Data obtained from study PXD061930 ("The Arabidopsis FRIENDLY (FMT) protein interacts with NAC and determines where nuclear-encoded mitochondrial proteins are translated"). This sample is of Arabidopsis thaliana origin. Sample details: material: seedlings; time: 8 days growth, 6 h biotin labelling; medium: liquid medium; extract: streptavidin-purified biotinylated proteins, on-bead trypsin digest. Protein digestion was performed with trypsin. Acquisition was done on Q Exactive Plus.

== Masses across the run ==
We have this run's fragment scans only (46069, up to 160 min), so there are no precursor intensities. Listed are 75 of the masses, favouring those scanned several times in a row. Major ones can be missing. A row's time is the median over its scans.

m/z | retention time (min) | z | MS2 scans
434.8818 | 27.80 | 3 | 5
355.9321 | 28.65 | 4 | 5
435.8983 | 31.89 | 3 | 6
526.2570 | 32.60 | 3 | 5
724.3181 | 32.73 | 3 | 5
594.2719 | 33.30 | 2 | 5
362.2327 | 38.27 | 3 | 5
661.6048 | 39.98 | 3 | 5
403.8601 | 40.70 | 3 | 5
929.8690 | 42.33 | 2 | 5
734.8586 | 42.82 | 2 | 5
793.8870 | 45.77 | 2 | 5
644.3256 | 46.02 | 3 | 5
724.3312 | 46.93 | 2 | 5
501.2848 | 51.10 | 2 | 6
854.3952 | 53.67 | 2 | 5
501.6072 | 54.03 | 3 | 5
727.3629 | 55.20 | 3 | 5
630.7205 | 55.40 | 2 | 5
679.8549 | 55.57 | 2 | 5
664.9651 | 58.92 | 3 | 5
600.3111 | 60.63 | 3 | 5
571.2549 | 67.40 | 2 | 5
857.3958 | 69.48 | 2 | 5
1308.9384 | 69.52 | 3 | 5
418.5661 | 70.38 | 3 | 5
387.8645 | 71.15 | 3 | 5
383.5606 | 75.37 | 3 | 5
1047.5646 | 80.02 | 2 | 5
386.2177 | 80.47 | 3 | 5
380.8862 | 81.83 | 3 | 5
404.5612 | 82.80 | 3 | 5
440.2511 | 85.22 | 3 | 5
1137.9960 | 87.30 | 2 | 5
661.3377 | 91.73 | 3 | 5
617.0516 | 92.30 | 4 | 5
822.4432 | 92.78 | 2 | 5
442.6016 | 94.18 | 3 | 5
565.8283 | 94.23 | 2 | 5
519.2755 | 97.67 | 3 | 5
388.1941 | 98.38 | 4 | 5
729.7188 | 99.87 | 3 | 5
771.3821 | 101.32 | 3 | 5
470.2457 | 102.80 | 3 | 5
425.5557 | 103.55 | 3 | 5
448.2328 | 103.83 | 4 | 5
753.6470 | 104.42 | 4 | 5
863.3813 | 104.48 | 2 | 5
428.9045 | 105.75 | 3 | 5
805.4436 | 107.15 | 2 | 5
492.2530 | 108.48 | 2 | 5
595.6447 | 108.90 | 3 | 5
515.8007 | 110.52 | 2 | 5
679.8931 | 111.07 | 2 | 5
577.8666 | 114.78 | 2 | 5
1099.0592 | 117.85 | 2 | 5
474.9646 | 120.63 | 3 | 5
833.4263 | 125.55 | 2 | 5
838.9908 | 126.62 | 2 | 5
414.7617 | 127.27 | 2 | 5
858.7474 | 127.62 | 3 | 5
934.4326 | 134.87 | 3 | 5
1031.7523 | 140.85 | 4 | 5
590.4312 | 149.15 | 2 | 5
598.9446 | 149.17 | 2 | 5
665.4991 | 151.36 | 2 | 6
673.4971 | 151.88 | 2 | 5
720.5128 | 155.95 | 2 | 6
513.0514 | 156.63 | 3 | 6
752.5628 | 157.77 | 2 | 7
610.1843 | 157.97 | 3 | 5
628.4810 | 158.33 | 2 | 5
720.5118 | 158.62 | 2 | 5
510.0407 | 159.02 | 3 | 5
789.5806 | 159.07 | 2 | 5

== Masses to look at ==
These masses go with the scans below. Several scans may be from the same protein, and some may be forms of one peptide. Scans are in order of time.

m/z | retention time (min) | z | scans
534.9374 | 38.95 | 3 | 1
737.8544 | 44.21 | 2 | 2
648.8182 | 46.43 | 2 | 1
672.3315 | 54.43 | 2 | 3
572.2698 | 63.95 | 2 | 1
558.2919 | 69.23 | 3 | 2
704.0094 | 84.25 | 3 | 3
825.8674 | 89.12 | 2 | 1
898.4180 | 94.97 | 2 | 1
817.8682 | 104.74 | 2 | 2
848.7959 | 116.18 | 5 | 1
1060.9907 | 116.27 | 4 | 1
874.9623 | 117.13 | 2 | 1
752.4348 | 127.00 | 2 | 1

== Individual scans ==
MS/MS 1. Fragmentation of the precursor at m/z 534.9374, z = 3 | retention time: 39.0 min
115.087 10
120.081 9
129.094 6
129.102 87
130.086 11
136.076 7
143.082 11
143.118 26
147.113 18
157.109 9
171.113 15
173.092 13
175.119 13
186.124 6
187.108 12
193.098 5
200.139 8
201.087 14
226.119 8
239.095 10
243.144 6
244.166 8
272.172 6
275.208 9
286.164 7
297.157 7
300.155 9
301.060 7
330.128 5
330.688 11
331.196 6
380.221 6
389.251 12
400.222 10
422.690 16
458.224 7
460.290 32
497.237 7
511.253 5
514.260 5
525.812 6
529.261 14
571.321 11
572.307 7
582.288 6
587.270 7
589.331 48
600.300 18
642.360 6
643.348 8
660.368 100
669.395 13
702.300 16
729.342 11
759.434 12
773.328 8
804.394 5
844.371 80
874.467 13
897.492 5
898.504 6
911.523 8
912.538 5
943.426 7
Fragment annotation:
  147.113 y1
  275.208 y2
  389.251 y3
  460.290 y4
  589.331 y5
  660.368 y6
  330.688 y6(2+)
  759.434 y7
  380.221 y7(2+)
  874.467 y8
  143.082 b2
  400.222 b4
  529.261 b5
  600.300 b6
  729.342 b7
  844.371 b8
  422.690 b8(2+)
  129.102 y1-18
  130.086 y1-17
  571.321 y5-18
  572.307 y5-17
  286.164 y5-18(2+)
  642.360 y6-18
  643.348 y6-17
  511.253 b5-18
  582.288 b6-18
  115.087 a2
  143.118 internal VA-28
  171.113 internal VA
  173.092 internal EA-28
  200.139 internal AK
  201.087 internal EA
  243.144 internal NK
  300.155 internal VAE
  330.128 internal EEA
  458.224 internal AKEE
Hits:
#1 AAKEEAEDVAEANKK: near certain, 99%
From: Eukaryotic peptide chain release factor GTP-binding subunit (AN1_LOCUS1942, A0A654EFW0)

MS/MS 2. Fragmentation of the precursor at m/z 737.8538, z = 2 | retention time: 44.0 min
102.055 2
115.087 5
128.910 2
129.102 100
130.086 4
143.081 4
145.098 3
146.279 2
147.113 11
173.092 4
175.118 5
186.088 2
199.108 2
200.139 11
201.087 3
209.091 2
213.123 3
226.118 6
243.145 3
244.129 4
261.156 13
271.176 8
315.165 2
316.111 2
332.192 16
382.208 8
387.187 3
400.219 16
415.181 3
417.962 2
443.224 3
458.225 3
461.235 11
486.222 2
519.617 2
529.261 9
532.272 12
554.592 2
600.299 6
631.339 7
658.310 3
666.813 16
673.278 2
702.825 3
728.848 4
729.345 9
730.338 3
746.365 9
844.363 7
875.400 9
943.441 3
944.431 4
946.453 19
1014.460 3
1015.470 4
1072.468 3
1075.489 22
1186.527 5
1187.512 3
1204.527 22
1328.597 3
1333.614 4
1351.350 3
Relative to scan 1, this peptide measures about 128.10 Da lighter. The peaks in common include that scan's b2, b4, b5, b6, b7, b8 and y1. Shifted by that mass: scan 1's y3 to 261.156 (y2 here), y4 to 332.192 (y3 here), y5 to 461.235 (y4 here), y6 to 532.272 (y5 here), y7 to 631.339 (y6 here).
Fragment annotation:
  147.113 y1
  261.156 y2
  332.192 y3
  461.235 y4
  532.272 y5
  631.339 y6
  746.365 y7
  875.400 y8
  946.453 y9
  1075.489 y10
  1204.527 y11
  666.813 y12(2+)
  143.081 b2
  271.176 b3
  400.219 b4
  529.261 b5
  600.299 b6
  729.345 b7
  844.363 b8
  943.441 b9
  1328.597 b13
  129.102 y1-18
  130.086 y1-17
  243.145 y2-18
  244.129 y2-17
  315.165 y3-17
  443.224 y4-18
  1186.527 y11-18
  1187.512 y11-17
  658.310 y12-17(2+)
  382.208 b4-18
  115.087 a2
  728.848 prec-18(2+)
  173.092 internal EA-28
  186.088 internal AN
  200.139 internal AK
  201.087 internal EA
  316.111 internal AED
  387.187 internal KEE
  415.181 internal AEDV
  458.225 internal AKEE
  102.055 immonium E
Hits:
#1 AAKEEAEDVAEANK: near certain, 99%
From: Eukaryotic peptide chain release factor GTP-binding subunit (AN1_LOCUS1942, A0A654EFW0)

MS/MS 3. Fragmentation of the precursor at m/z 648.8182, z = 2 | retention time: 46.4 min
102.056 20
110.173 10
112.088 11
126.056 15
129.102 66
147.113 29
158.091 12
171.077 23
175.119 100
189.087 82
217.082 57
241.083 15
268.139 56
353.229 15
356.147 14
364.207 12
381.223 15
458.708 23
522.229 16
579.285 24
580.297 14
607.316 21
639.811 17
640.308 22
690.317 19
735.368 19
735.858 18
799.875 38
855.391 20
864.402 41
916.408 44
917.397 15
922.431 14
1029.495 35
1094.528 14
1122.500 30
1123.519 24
Fragment annotation:
  175.119 y1
  690.317 y6
  916.408 y8
  458.708 y8(2+)
  1029.495 y9
  268.139 b2
  381.223 b3
  607.316 b5
  922.431 b8
  1122.500 b10
  158.091 y1-17
  353.229 a3
  639.811 prec-18(2+)
  640.308 prec-17(2+)
  102.056 immonium E
  112.088 immonium R-17
Hits:
#1 (-17.03)-QRLPENSNAER: near certain, 99%
From: Probable ADP-ribosylation factor GTPase-activating protein AGD14 (AGD14, Q8RXE7)

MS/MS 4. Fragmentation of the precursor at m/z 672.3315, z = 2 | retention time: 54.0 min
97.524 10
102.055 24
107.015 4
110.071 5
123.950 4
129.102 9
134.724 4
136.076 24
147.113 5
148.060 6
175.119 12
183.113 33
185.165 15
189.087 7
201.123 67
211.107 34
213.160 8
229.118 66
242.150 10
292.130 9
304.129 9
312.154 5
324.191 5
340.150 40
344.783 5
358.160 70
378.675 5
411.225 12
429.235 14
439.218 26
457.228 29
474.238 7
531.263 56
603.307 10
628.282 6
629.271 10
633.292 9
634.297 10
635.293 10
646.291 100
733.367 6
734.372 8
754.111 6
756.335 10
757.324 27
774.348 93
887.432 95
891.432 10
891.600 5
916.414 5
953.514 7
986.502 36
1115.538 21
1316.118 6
Fragment annotation:
  175.119 y1
  474.238 y4
  531.263 y5
  646.291 y6
  774.348 y7
  887.432 y8
  986.502 y9
  1115.538 y10
  229.118 b2
  358.160 b3
  457.228 b4
  757.324 y7-17
  211.107 b2-18
  340.150 b3-18
  439.218 b4-18
  102.055 a1
  201.123 a2
  429.235 a4
  185.165 internal VL-28
  213.160 internal VL
  242.150 internal LQ
Hits:
#1 EVEVLQN(+0.98)GGNQR: near certain, 99%
From: Probable ADP-ribosylation factor GTPase-activating protein AGD14 (AGD14, Q8RXE7)

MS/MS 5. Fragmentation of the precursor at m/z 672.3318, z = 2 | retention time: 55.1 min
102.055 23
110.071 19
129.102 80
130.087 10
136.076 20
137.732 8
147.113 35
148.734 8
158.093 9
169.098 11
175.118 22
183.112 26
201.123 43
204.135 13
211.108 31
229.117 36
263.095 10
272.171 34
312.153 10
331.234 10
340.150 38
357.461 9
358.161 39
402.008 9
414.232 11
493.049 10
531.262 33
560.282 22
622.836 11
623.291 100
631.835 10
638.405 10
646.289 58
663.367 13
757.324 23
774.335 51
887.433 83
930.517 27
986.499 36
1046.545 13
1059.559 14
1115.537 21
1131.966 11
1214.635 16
The same precursor as scan 4. Recurring here: that scan's b3, y1, y5, y6, y7, y8, y9 and y10.
Fragment annotation:
  175.118 y1
  531.262 y5
  646.289 y6
  774.335 y7
  887.433 y8
  986.499 y9
  1115.537 y10
  229.117 b2
  358.161 b3
  158.093 y1-17
  757.324 y7-17
  211.108 b2-18
  340.150 b3-18
  102.055 a1
  201.123 a2
Hits:
#1 EVEVLQN(+0.98)GGNQR: near certain, 99%
From: Probable ADP-ribosylation factor GTPase-activating protein AGD14 (AGD14, Q8RXE7)

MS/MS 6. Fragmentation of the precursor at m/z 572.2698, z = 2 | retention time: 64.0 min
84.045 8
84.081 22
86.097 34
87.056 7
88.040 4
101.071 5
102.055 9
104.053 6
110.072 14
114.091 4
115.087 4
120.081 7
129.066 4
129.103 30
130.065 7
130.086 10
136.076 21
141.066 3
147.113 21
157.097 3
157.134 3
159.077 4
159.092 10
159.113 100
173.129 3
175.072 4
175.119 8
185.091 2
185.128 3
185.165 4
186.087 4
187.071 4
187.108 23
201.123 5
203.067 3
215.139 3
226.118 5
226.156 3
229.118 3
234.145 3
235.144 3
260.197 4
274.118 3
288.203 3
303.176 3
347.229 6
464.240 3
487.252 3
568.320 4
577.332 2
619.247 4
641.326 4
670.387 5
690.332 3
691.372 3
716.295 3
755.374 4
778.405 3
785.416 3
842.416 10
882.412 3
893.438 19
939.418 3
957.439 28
Fragment annotation:
  147.113 y1
  260.197 y2
  347.229 y3
  755.374 y6
  842.416 y7
  957.439 y8
  187.108 b2
  129.103 y1-18
  130.086 y1-17
  577.332 y5-64
  778.405 y7-64
  893.438 y8-64
  939.418 y8-18
  159.113 a2
  173.129 internal SI-28
  175.072 internal DS-28
  201.123 internal SI
  203.067 internal DS
  84.081 immonium K-17
  86.097 immonium L/I
  87.056 immonium N
  88.040 immonium D
  104.053 immonium M
  120.081 immonium F
Hits:
#1 SVDSNFM(+15.99)SIK: near certain, 99%
From: Probable ADP-ribosylation factor GTPase-activating protein AGD14 (AGD14, Q8RXE7)

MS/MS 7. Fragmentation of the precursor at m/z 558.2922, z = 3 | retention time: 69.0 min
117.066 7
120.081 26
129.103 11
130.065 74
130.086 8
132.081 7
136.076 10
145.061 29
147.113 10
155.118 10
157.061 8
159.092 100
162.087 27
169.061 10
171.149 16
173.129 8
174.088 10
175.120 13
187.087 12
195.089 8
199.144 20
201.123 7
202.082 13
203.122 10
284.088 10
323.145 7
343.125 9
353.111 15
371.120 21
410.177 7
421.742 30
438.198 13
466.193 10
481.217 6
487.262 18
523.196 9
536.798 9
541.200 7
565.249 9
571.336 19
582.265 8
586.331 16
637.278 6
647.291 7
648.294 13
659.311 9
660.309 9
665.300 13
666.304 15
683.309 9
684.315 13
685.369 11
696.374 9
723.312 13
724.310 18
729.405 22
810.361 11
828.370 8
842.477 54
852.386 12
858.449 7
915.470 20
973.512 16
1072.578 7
Fragment annotation:
  147.113 y1
  842.477 y7
  421.742 y7(2+)
  973.512 y8
  487.262 y8(2+)
  1072.578 y9
  536.798 y9(2+)
  586.331 y10(2+)
  129.103 y1-18
  130.086 y1-17
  169.061 b2-18
  284.088 b3-18
  371.120 b4-18
  696.374 internal PNKEQV
Hits:
#1 EGDSLVVMPNKEQVK: very likely, 90%
From: Eukaryotic peptide chain release factor GTP-binding subunit (AN1_LOCUS1942, A0A654EFW0)

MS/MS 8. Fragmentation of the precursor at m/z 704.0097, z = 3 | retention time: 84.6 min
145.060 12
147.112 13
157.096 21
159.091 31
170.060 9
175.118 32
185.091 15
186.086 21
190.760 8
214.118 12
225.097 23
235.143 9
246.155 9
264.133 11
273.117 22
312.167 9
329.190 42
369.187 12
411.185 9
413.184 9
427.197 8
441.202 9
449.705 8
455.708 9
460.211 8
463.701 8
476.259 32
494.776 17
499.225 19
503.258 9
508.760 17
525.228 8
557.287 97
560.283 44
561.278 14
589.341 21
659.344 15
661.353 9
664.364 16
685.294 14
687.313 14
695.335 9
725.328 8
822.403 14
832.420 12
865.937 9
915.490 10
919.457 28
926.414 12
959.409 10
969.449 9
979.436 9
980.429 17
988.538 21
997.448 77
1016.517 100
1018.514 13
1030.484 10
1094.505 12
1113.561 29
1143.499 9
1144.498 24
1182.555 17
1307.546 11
Fragment annotation:
  175.118 y1
  329.190 y3
  476.259 y4
  589.341 y5
  832.420 y7
  919.457 y8
  1016.517 y9
  508.760 y9(2+)
  1113.561 y10
  557.287 y10(2+)
  185.091 b2
  460.211 b4
  725.328 b6
  926.414 b8
  463.701 b8(2+)
  997.448 b9
  499.225 b9(2+)
  1094.505 b10
  312.167 y3-17
  979.436 b9-18
  980.429 b9-17
  157.096 a2
  969.449 a9
  186.086 internal NA
  225.097 internal HS
  273.117 internal SNA
  411.185 internal PPSE
  525.228 internal PPSEN
Hits:
#1 SPQFQHSNAPPSENLFPGR: near certain, 99%
From: Probable ADP-ribosylation factor GTPase-activating protein AGD14 (AGD14, Q8RXE7)

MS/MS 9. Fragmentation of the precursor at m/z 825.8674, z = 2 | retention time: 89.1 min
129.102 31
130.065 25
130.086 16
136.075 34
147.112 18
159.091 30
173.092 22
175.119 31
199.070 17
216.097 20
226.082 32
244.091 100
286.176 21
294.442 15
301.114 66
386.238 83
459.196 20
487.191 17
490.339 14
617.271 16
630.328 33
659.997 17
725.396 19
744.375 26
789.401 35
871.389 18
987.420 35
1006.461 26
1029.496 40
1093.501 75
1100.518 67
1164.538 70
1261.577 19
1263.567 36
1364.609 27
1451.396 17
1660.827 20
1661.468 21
Fragment annotation:
  147.112 y1
  386.238 y4
  630.328 y6
  744.375 y7
  1006.461 y9
  1093.501 y10
  1164.538 y11
  244.091 b2
  301.114 b3
  487.191 b4
  129.102 y1-18
  130.086 y1-17
  1029.496 y10-64
  226.082 b2-18
  216.097 a2
  459.196 a4
  159.091 immonium W
Hits:
#1 NEGWASFDNPM(+15.99)PAAK: near certain, 99%
From: Probable ADP-ribosylation factor GTPase-activating protein AGD14 (AGD14, Q8RXE7)

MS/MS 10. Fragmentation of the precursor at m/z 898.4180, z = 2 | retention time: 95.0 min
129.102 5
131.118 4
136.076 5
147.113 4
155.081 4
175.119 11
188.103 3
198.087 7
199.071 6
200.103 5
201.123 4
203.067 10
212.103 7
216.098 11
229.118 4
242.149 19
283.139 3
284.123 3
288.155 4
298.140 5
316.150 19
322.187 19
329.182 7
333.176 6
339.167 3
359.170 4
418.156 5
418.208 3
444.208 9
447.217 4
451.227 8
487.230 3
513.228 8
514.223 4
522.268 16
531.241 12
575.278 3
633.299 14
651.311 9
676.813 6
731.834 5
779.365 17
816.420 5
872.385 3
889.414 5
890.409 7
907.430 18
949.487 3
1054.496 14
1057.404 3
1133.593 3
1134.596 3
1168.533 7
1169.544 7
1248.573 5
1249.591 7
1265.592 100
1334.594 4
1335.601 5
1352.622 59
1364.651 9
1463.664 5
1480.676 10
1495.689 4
Fragment annotation:
  175.119 y1
  322.187 y2
  451.227 y3
  522.268 y4
  651.311 y5
  779.365 y6
  907.430 y7
  1054.496 y8
  1168.533 y9
  1265.592 y10
  633.299 y10(2+)
  1352.622 y11
  676.813 y11(2+)
  1480.676 y12
  203.067 b2
  316.150 b3
  444.208 b4
  531.241 b5
  889.414 b8
  890.409 y7-17
  1248.573 y10-17
  1335.601 y11-17
  1463.664 y12-17
  731.834 y12-18(2+)
  298.140 b3-18
  513.228 b5-18
  872.385 b8-17
  288.155 a3
  188.103 internal QS-28
  198.087 internal QS-18
  201.123 internal DI-28
  212.103 internal PN
  216.098 internal QS
  229.118 internal DI
  242.149 internal IQ
  329.182 internal IQS
  359.170 internal PNF
  487.230 internal PNFQ
  1169.544 y9 isotope
Hits:
#1 SDIQSPNFQQEAEFR: near certain, 99%
From: Probable ADP-ribosylation factor GTPase-activating protein AGD14 (AGD14, Q8RXE7)

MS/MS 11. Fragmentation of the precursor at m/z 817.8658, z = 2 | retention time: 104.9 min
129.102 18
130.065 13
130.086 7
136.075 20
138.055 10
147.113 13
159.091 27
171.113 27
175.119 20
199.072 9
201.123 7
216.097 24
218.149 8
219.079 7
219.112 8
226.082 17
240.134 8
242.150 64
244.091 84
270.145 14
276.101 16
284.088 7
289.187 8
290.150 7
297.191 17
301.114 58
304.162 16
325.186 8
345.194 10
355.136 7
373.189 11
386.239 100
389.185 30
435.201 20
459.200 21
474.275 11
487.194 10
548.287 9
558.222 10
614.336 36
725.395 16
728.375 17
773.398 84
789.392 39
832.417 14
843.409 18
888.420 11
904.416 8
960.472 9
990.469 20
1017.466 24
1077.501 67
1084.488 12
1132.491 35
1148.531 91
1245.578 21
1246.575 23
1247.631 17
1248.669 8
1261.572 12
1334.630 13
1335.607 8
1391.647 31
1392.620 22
Compared with scan 9, the neutral mass is about 16.00 Da lighter. The peaks in common include scan 9's b2, b3, b4, y1 and y4. Shifted by that mass: scan 9's y6 to 614.336, y7 to 728.375, y9 to 990.469, y10 to 1077.501, y11 to 1148.531.
Fragment annotation:
  147.113 y1
  218.149 y2
  289.187 y3
  386.239 y4
  614.336 y6
  728.375 y7
  843.409 y8
  990.469 y9
  1077.501 y10
  1148.531 y11
  1334.630 y12
  1391.647 y13
  244.091 b2
  301.114 b3
  487.194 b4
  558.222 b5
  129.102 y1-18
  130.086 y1-17
  201.123 y2-17
  226.082 b2-18
  284.088 b3-17
  216.097 a2
  459.200 a4
  240.134 internal PAA
  159.091 immonium W
Hits:
#1 NEGWASFDNPMPAAK: near certain, 99%
From: Probable ADP-ribosylation factor GTPase-activating protein AGD14 (AGD14, Q8RXE7)
Probably co-isolated: LGAM(+15.99)LDEDPQLMER, 2+, precursor 817.38. Ions: b2 171.113, y1 175.119, b3 242.150, y2 304.162, b4 389.185, y3 435.201, y4 548.287, y6 773.398, y7 888.420, y8 1017.466, y9 1132.491, y10 1245.578, y11 1392.620

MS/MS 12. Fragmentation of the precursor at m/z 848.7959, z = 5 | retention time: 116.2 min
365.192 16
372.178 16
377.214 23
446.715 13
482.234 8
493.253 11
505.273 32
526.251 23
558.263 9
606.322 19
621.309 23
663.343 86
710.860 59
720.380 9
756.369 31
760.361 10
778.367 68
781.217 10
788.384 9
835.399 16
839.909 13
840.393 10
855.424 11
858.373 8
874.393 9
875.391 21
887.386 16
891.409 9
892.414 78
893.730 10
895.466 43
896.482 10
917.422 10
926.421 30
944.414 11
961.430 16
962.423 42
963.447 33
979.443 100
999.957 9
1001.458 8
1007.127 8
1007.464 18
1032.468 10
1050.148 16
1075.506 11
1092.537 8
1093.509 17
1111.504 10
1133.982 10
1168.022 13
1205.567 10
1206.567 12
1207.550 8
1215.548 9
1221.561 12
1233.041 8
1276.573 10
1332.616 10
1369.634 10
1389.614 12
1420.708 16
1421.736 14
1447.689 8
Fragment annotation:
  377.214 y3
  505.273 y4
  606.322 y5
  663.343 y6
  778.367 y7
  979.443 y9
  1092.537 y10
  1221.561 y11
  1001.458 y26(3+)
  365.192 b3
  493.253 b4
  621.309 b5
  720.380 b6
  835.399 b7
  892.414 b8
  446.715 b8(2+)
  963.447 b9
  482.234 b9(2+)
  926.421 b25(3+)
  1007.127 b27(3+)
  1050.148 b28(3+)
  760.361 y7-18
  874.393 y8-18
  961.430 y9-18
  962.423 y9-17
  1075.506 y10-17
  1332.616 y12-18
  875.391 b8-17
  1032.468 b10-18
  372.178 internal LEE
  1007.464 b27(3+) isotope
Hits:
#1 NIHQQVDGASTSSYNTDHQHLESQVLEELSNDGTQTTR: very likely, 90%
From: Probable ADP-ribosylation factor GTPase-activating protein AGD14 (AGD14, Q8RXE7)

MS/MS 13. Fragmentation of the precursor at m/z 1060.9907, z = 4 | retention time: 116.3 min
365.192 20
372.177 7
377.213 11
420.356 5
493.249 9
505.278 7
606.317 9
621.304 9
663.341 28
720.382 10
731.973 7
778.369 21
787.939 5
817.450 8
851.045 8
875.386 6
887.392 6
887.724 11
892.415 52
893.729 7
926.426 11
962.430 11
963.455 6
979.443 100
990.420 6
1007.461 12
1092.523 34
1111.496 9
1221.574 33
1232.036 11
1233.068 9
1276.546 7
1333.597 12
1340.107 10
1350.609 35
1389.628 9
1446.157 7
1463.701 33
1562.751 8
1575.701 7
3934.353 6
Fragment annotation:
  377.213 y3
  505.278 y4
  606.317 y5
  663.341 y6
  778.369 y7
  979.443 y9
  1092.523 y10
  1221.574 y11
  1350.609 y12
  1463.701 y13
  1562.751 y14
  365.192 b3
  493.249 b4
  621.304 b5
  720.382 b6
  892.415 b8
  963.455 b9
  1232.036 b22(2+)
  926.426 b25(3+)
  962.430 y9-17
  1333.597 y12-17
  875.386 b8-17
  372.177 internal LEE
Hits:
#1 NIHQQVDGASTSSYNTDHQHLESQVLEELSNDGTQTTR at M+1: toss-up, 45%
#2 NIHQQVDGASTSSYN(+0.98)TDHQHLESQVLEELSNDGTQTTR: long shot, 35%
#3 NIHQQVDGASTSSYNTDHQHLESQ(+0.98)VLEELSNDGTQTTR: long shot, 5%
From: Probable ADP-ribosylation factor GTPase-activating protein AGD14 (AGD14, Q8RXE7)

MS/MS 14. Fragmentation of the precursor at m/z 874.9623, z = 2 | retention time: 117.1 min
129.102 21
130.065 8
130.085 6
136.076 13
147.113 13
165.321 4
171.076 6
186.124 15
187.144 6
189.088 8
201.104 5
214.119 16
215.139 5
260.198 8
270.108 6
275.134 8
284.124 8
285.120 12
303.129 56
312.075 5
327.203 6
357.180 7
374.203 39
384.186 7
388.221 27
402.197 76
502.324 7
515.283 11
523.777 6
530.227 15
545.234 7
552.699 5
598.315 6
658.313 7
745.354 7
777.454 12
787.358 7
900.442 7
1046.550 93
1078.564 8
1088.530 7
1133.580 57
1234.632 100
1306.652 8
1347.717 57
Fragment annotation:
  147.113 y1
  260.198 y2
  502.324 y4
  777.454 y6
  1046.550 y9
  523.777 y9(2+)
  1133.580 y10
  1234.632 y11
  1347.717 y12
  189.088 b2
  303.129 b3
  402.197 b4
  515.283 b5
  129.102 y1-18
  130.085 y1-17
  171.076 b2-18
  285.120 b3-18
  384.186 b4-18
  598.315 b6-18
  275.134 a3
  374.203 a4
  186.124 internal NV-28
  187.144 internal IT-28
  214.119 internal NV
  215.139 internal IT
  270.108 internal PGD
  327.203 internal NVI
  545.234 internal PGDFQ
Hits:
#1 STNVITSPGDFQLELK: very likely, 90%
From: Probable ADP-ribosylation factor GTPase-activating protein AGD14 (AGD14, Q8RXE7)

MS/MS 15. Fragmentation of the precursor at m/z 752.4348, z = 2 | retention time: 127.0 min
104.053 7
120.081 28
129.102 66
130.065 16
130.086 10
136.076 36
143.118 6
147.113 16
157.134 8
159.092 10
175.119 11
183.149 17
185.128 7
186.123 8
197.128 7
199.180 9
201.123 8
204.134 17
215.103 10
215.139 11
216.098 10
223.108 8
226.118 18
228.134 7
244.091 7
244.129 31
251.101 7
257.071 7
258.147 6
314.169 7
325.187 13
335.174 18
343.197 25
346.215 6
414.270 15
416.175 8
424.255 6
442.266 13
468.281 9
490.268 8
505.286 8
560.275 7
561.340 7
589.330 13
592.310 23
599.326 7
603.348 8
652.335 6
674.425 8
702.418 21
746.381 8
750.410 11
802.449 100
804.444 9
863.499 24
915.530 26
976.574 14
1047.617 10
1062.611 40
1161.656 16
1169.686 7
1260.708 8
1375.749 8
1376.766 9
Fragment annotation:
  147.113 y1
  204.134 y2
  335.174 y3
  505.286 y5
  592.310 y6
  802.449 y8
  915.530 y9
  1062.611 y10
  1161.656 y11
  1375.749 y13
  244.129 b2
  343.197 b3
  442.266 b4
  589.330 b5
  702.418 b6
  1169.686 b11
  129.102 y1-18
  130.086 y1-17
  186.123 y2-18
  226.118 b2-18
  325.187 b3-18
  424.255 b4-18
  414.270 a4
  561.340 a5
  674.425 a6
  201.123 internal IS
  215.103 internal DV
  258.147 internal ISG
  314.169 internal DVV
  468.281 internal PISGL
  599.326 internal PISGLM
  104.053 immonium M
  120.081 immonium F
Hits:
#1 KDVVFLPISGLMGK: near certain, 99%
From: Eukaryotic peptide chain release factor GTP-binding subunit (AN1_LOCUS1942, A0A654EFW0)

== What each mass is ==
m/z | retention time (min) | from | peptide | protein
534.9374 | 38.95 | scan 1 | AAKEEAEDVAEANKK | Eukaryotic peptide chain release factor GTP-binding subunit (A0A654EFW0)
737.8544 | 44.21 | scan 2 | AAKEEAEDVAEANK | Eukaryotic peptide chain release factor GTP-binding subunit (A0A654EFW0)
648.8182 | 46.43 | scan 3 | (-17.03)-QRLPENSNAER | AGD14
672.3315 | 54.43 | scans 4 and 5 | EVEVLQN(+0.98)GGNQR | AGD14
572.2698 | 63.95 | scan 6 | SVDSNFM(+15.99)SIK | AGD14
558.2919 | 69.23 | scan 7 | EGDSLVVMPNKEQVK | Eukaryotic peptide chain release factor GTP-binding subunit (A0A654EFW0)
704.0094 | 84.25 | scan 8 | SPQFQHSNAPPSENLFPGR | AGD14
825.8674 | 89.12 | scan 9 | NEGWASFDNPM(+15.99)PAAK | AGD14
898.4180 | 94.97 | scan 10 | SDIQSPNFQQEAEFR | AGD14
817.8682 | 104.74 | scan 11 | NEGWASFDNPMPAAK | AGD14
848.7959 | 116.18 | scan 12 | NIHQQVDGASTSSYNTDHQHLESQVLEELSNDGTQTTR | AGD14
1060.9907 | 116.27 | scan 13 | NIHQQVDGASTSSYNTDHQHLESQVLEELSNDGTQTTR at M+1 (modification uncertain) | AGD14
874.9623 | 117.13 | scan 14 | STNVITSPGDFQLELK | AGD14
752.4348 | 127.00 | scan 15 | KDVVFLPISGLMGK | Eukaryotic peptide chain release factor GTP-binding subunit (A0A654EFW0)

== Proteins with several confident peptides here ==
- Scans 1, 2, 7 and 15: 4 peptides of Eukaryotic peptide chain release factor GTP-binding subunit (AN1_LOCUS1942, A0A654EFW0). These scans cover residues 105-119, 301-314 and 377-391 of its 552 residues.
- Scans 3, 4, 5, 6, 8, 9, 10, 11, 12, 13 and 14: 8 peptides of Probable ADP-ribosylation factor GTPase-activating protein AGD14 (AGD14, Q8RXE7). These scans cover residues 73-84, 98-108, 232-265, 278-287, 392-422 and 488-525 of its 649 residues.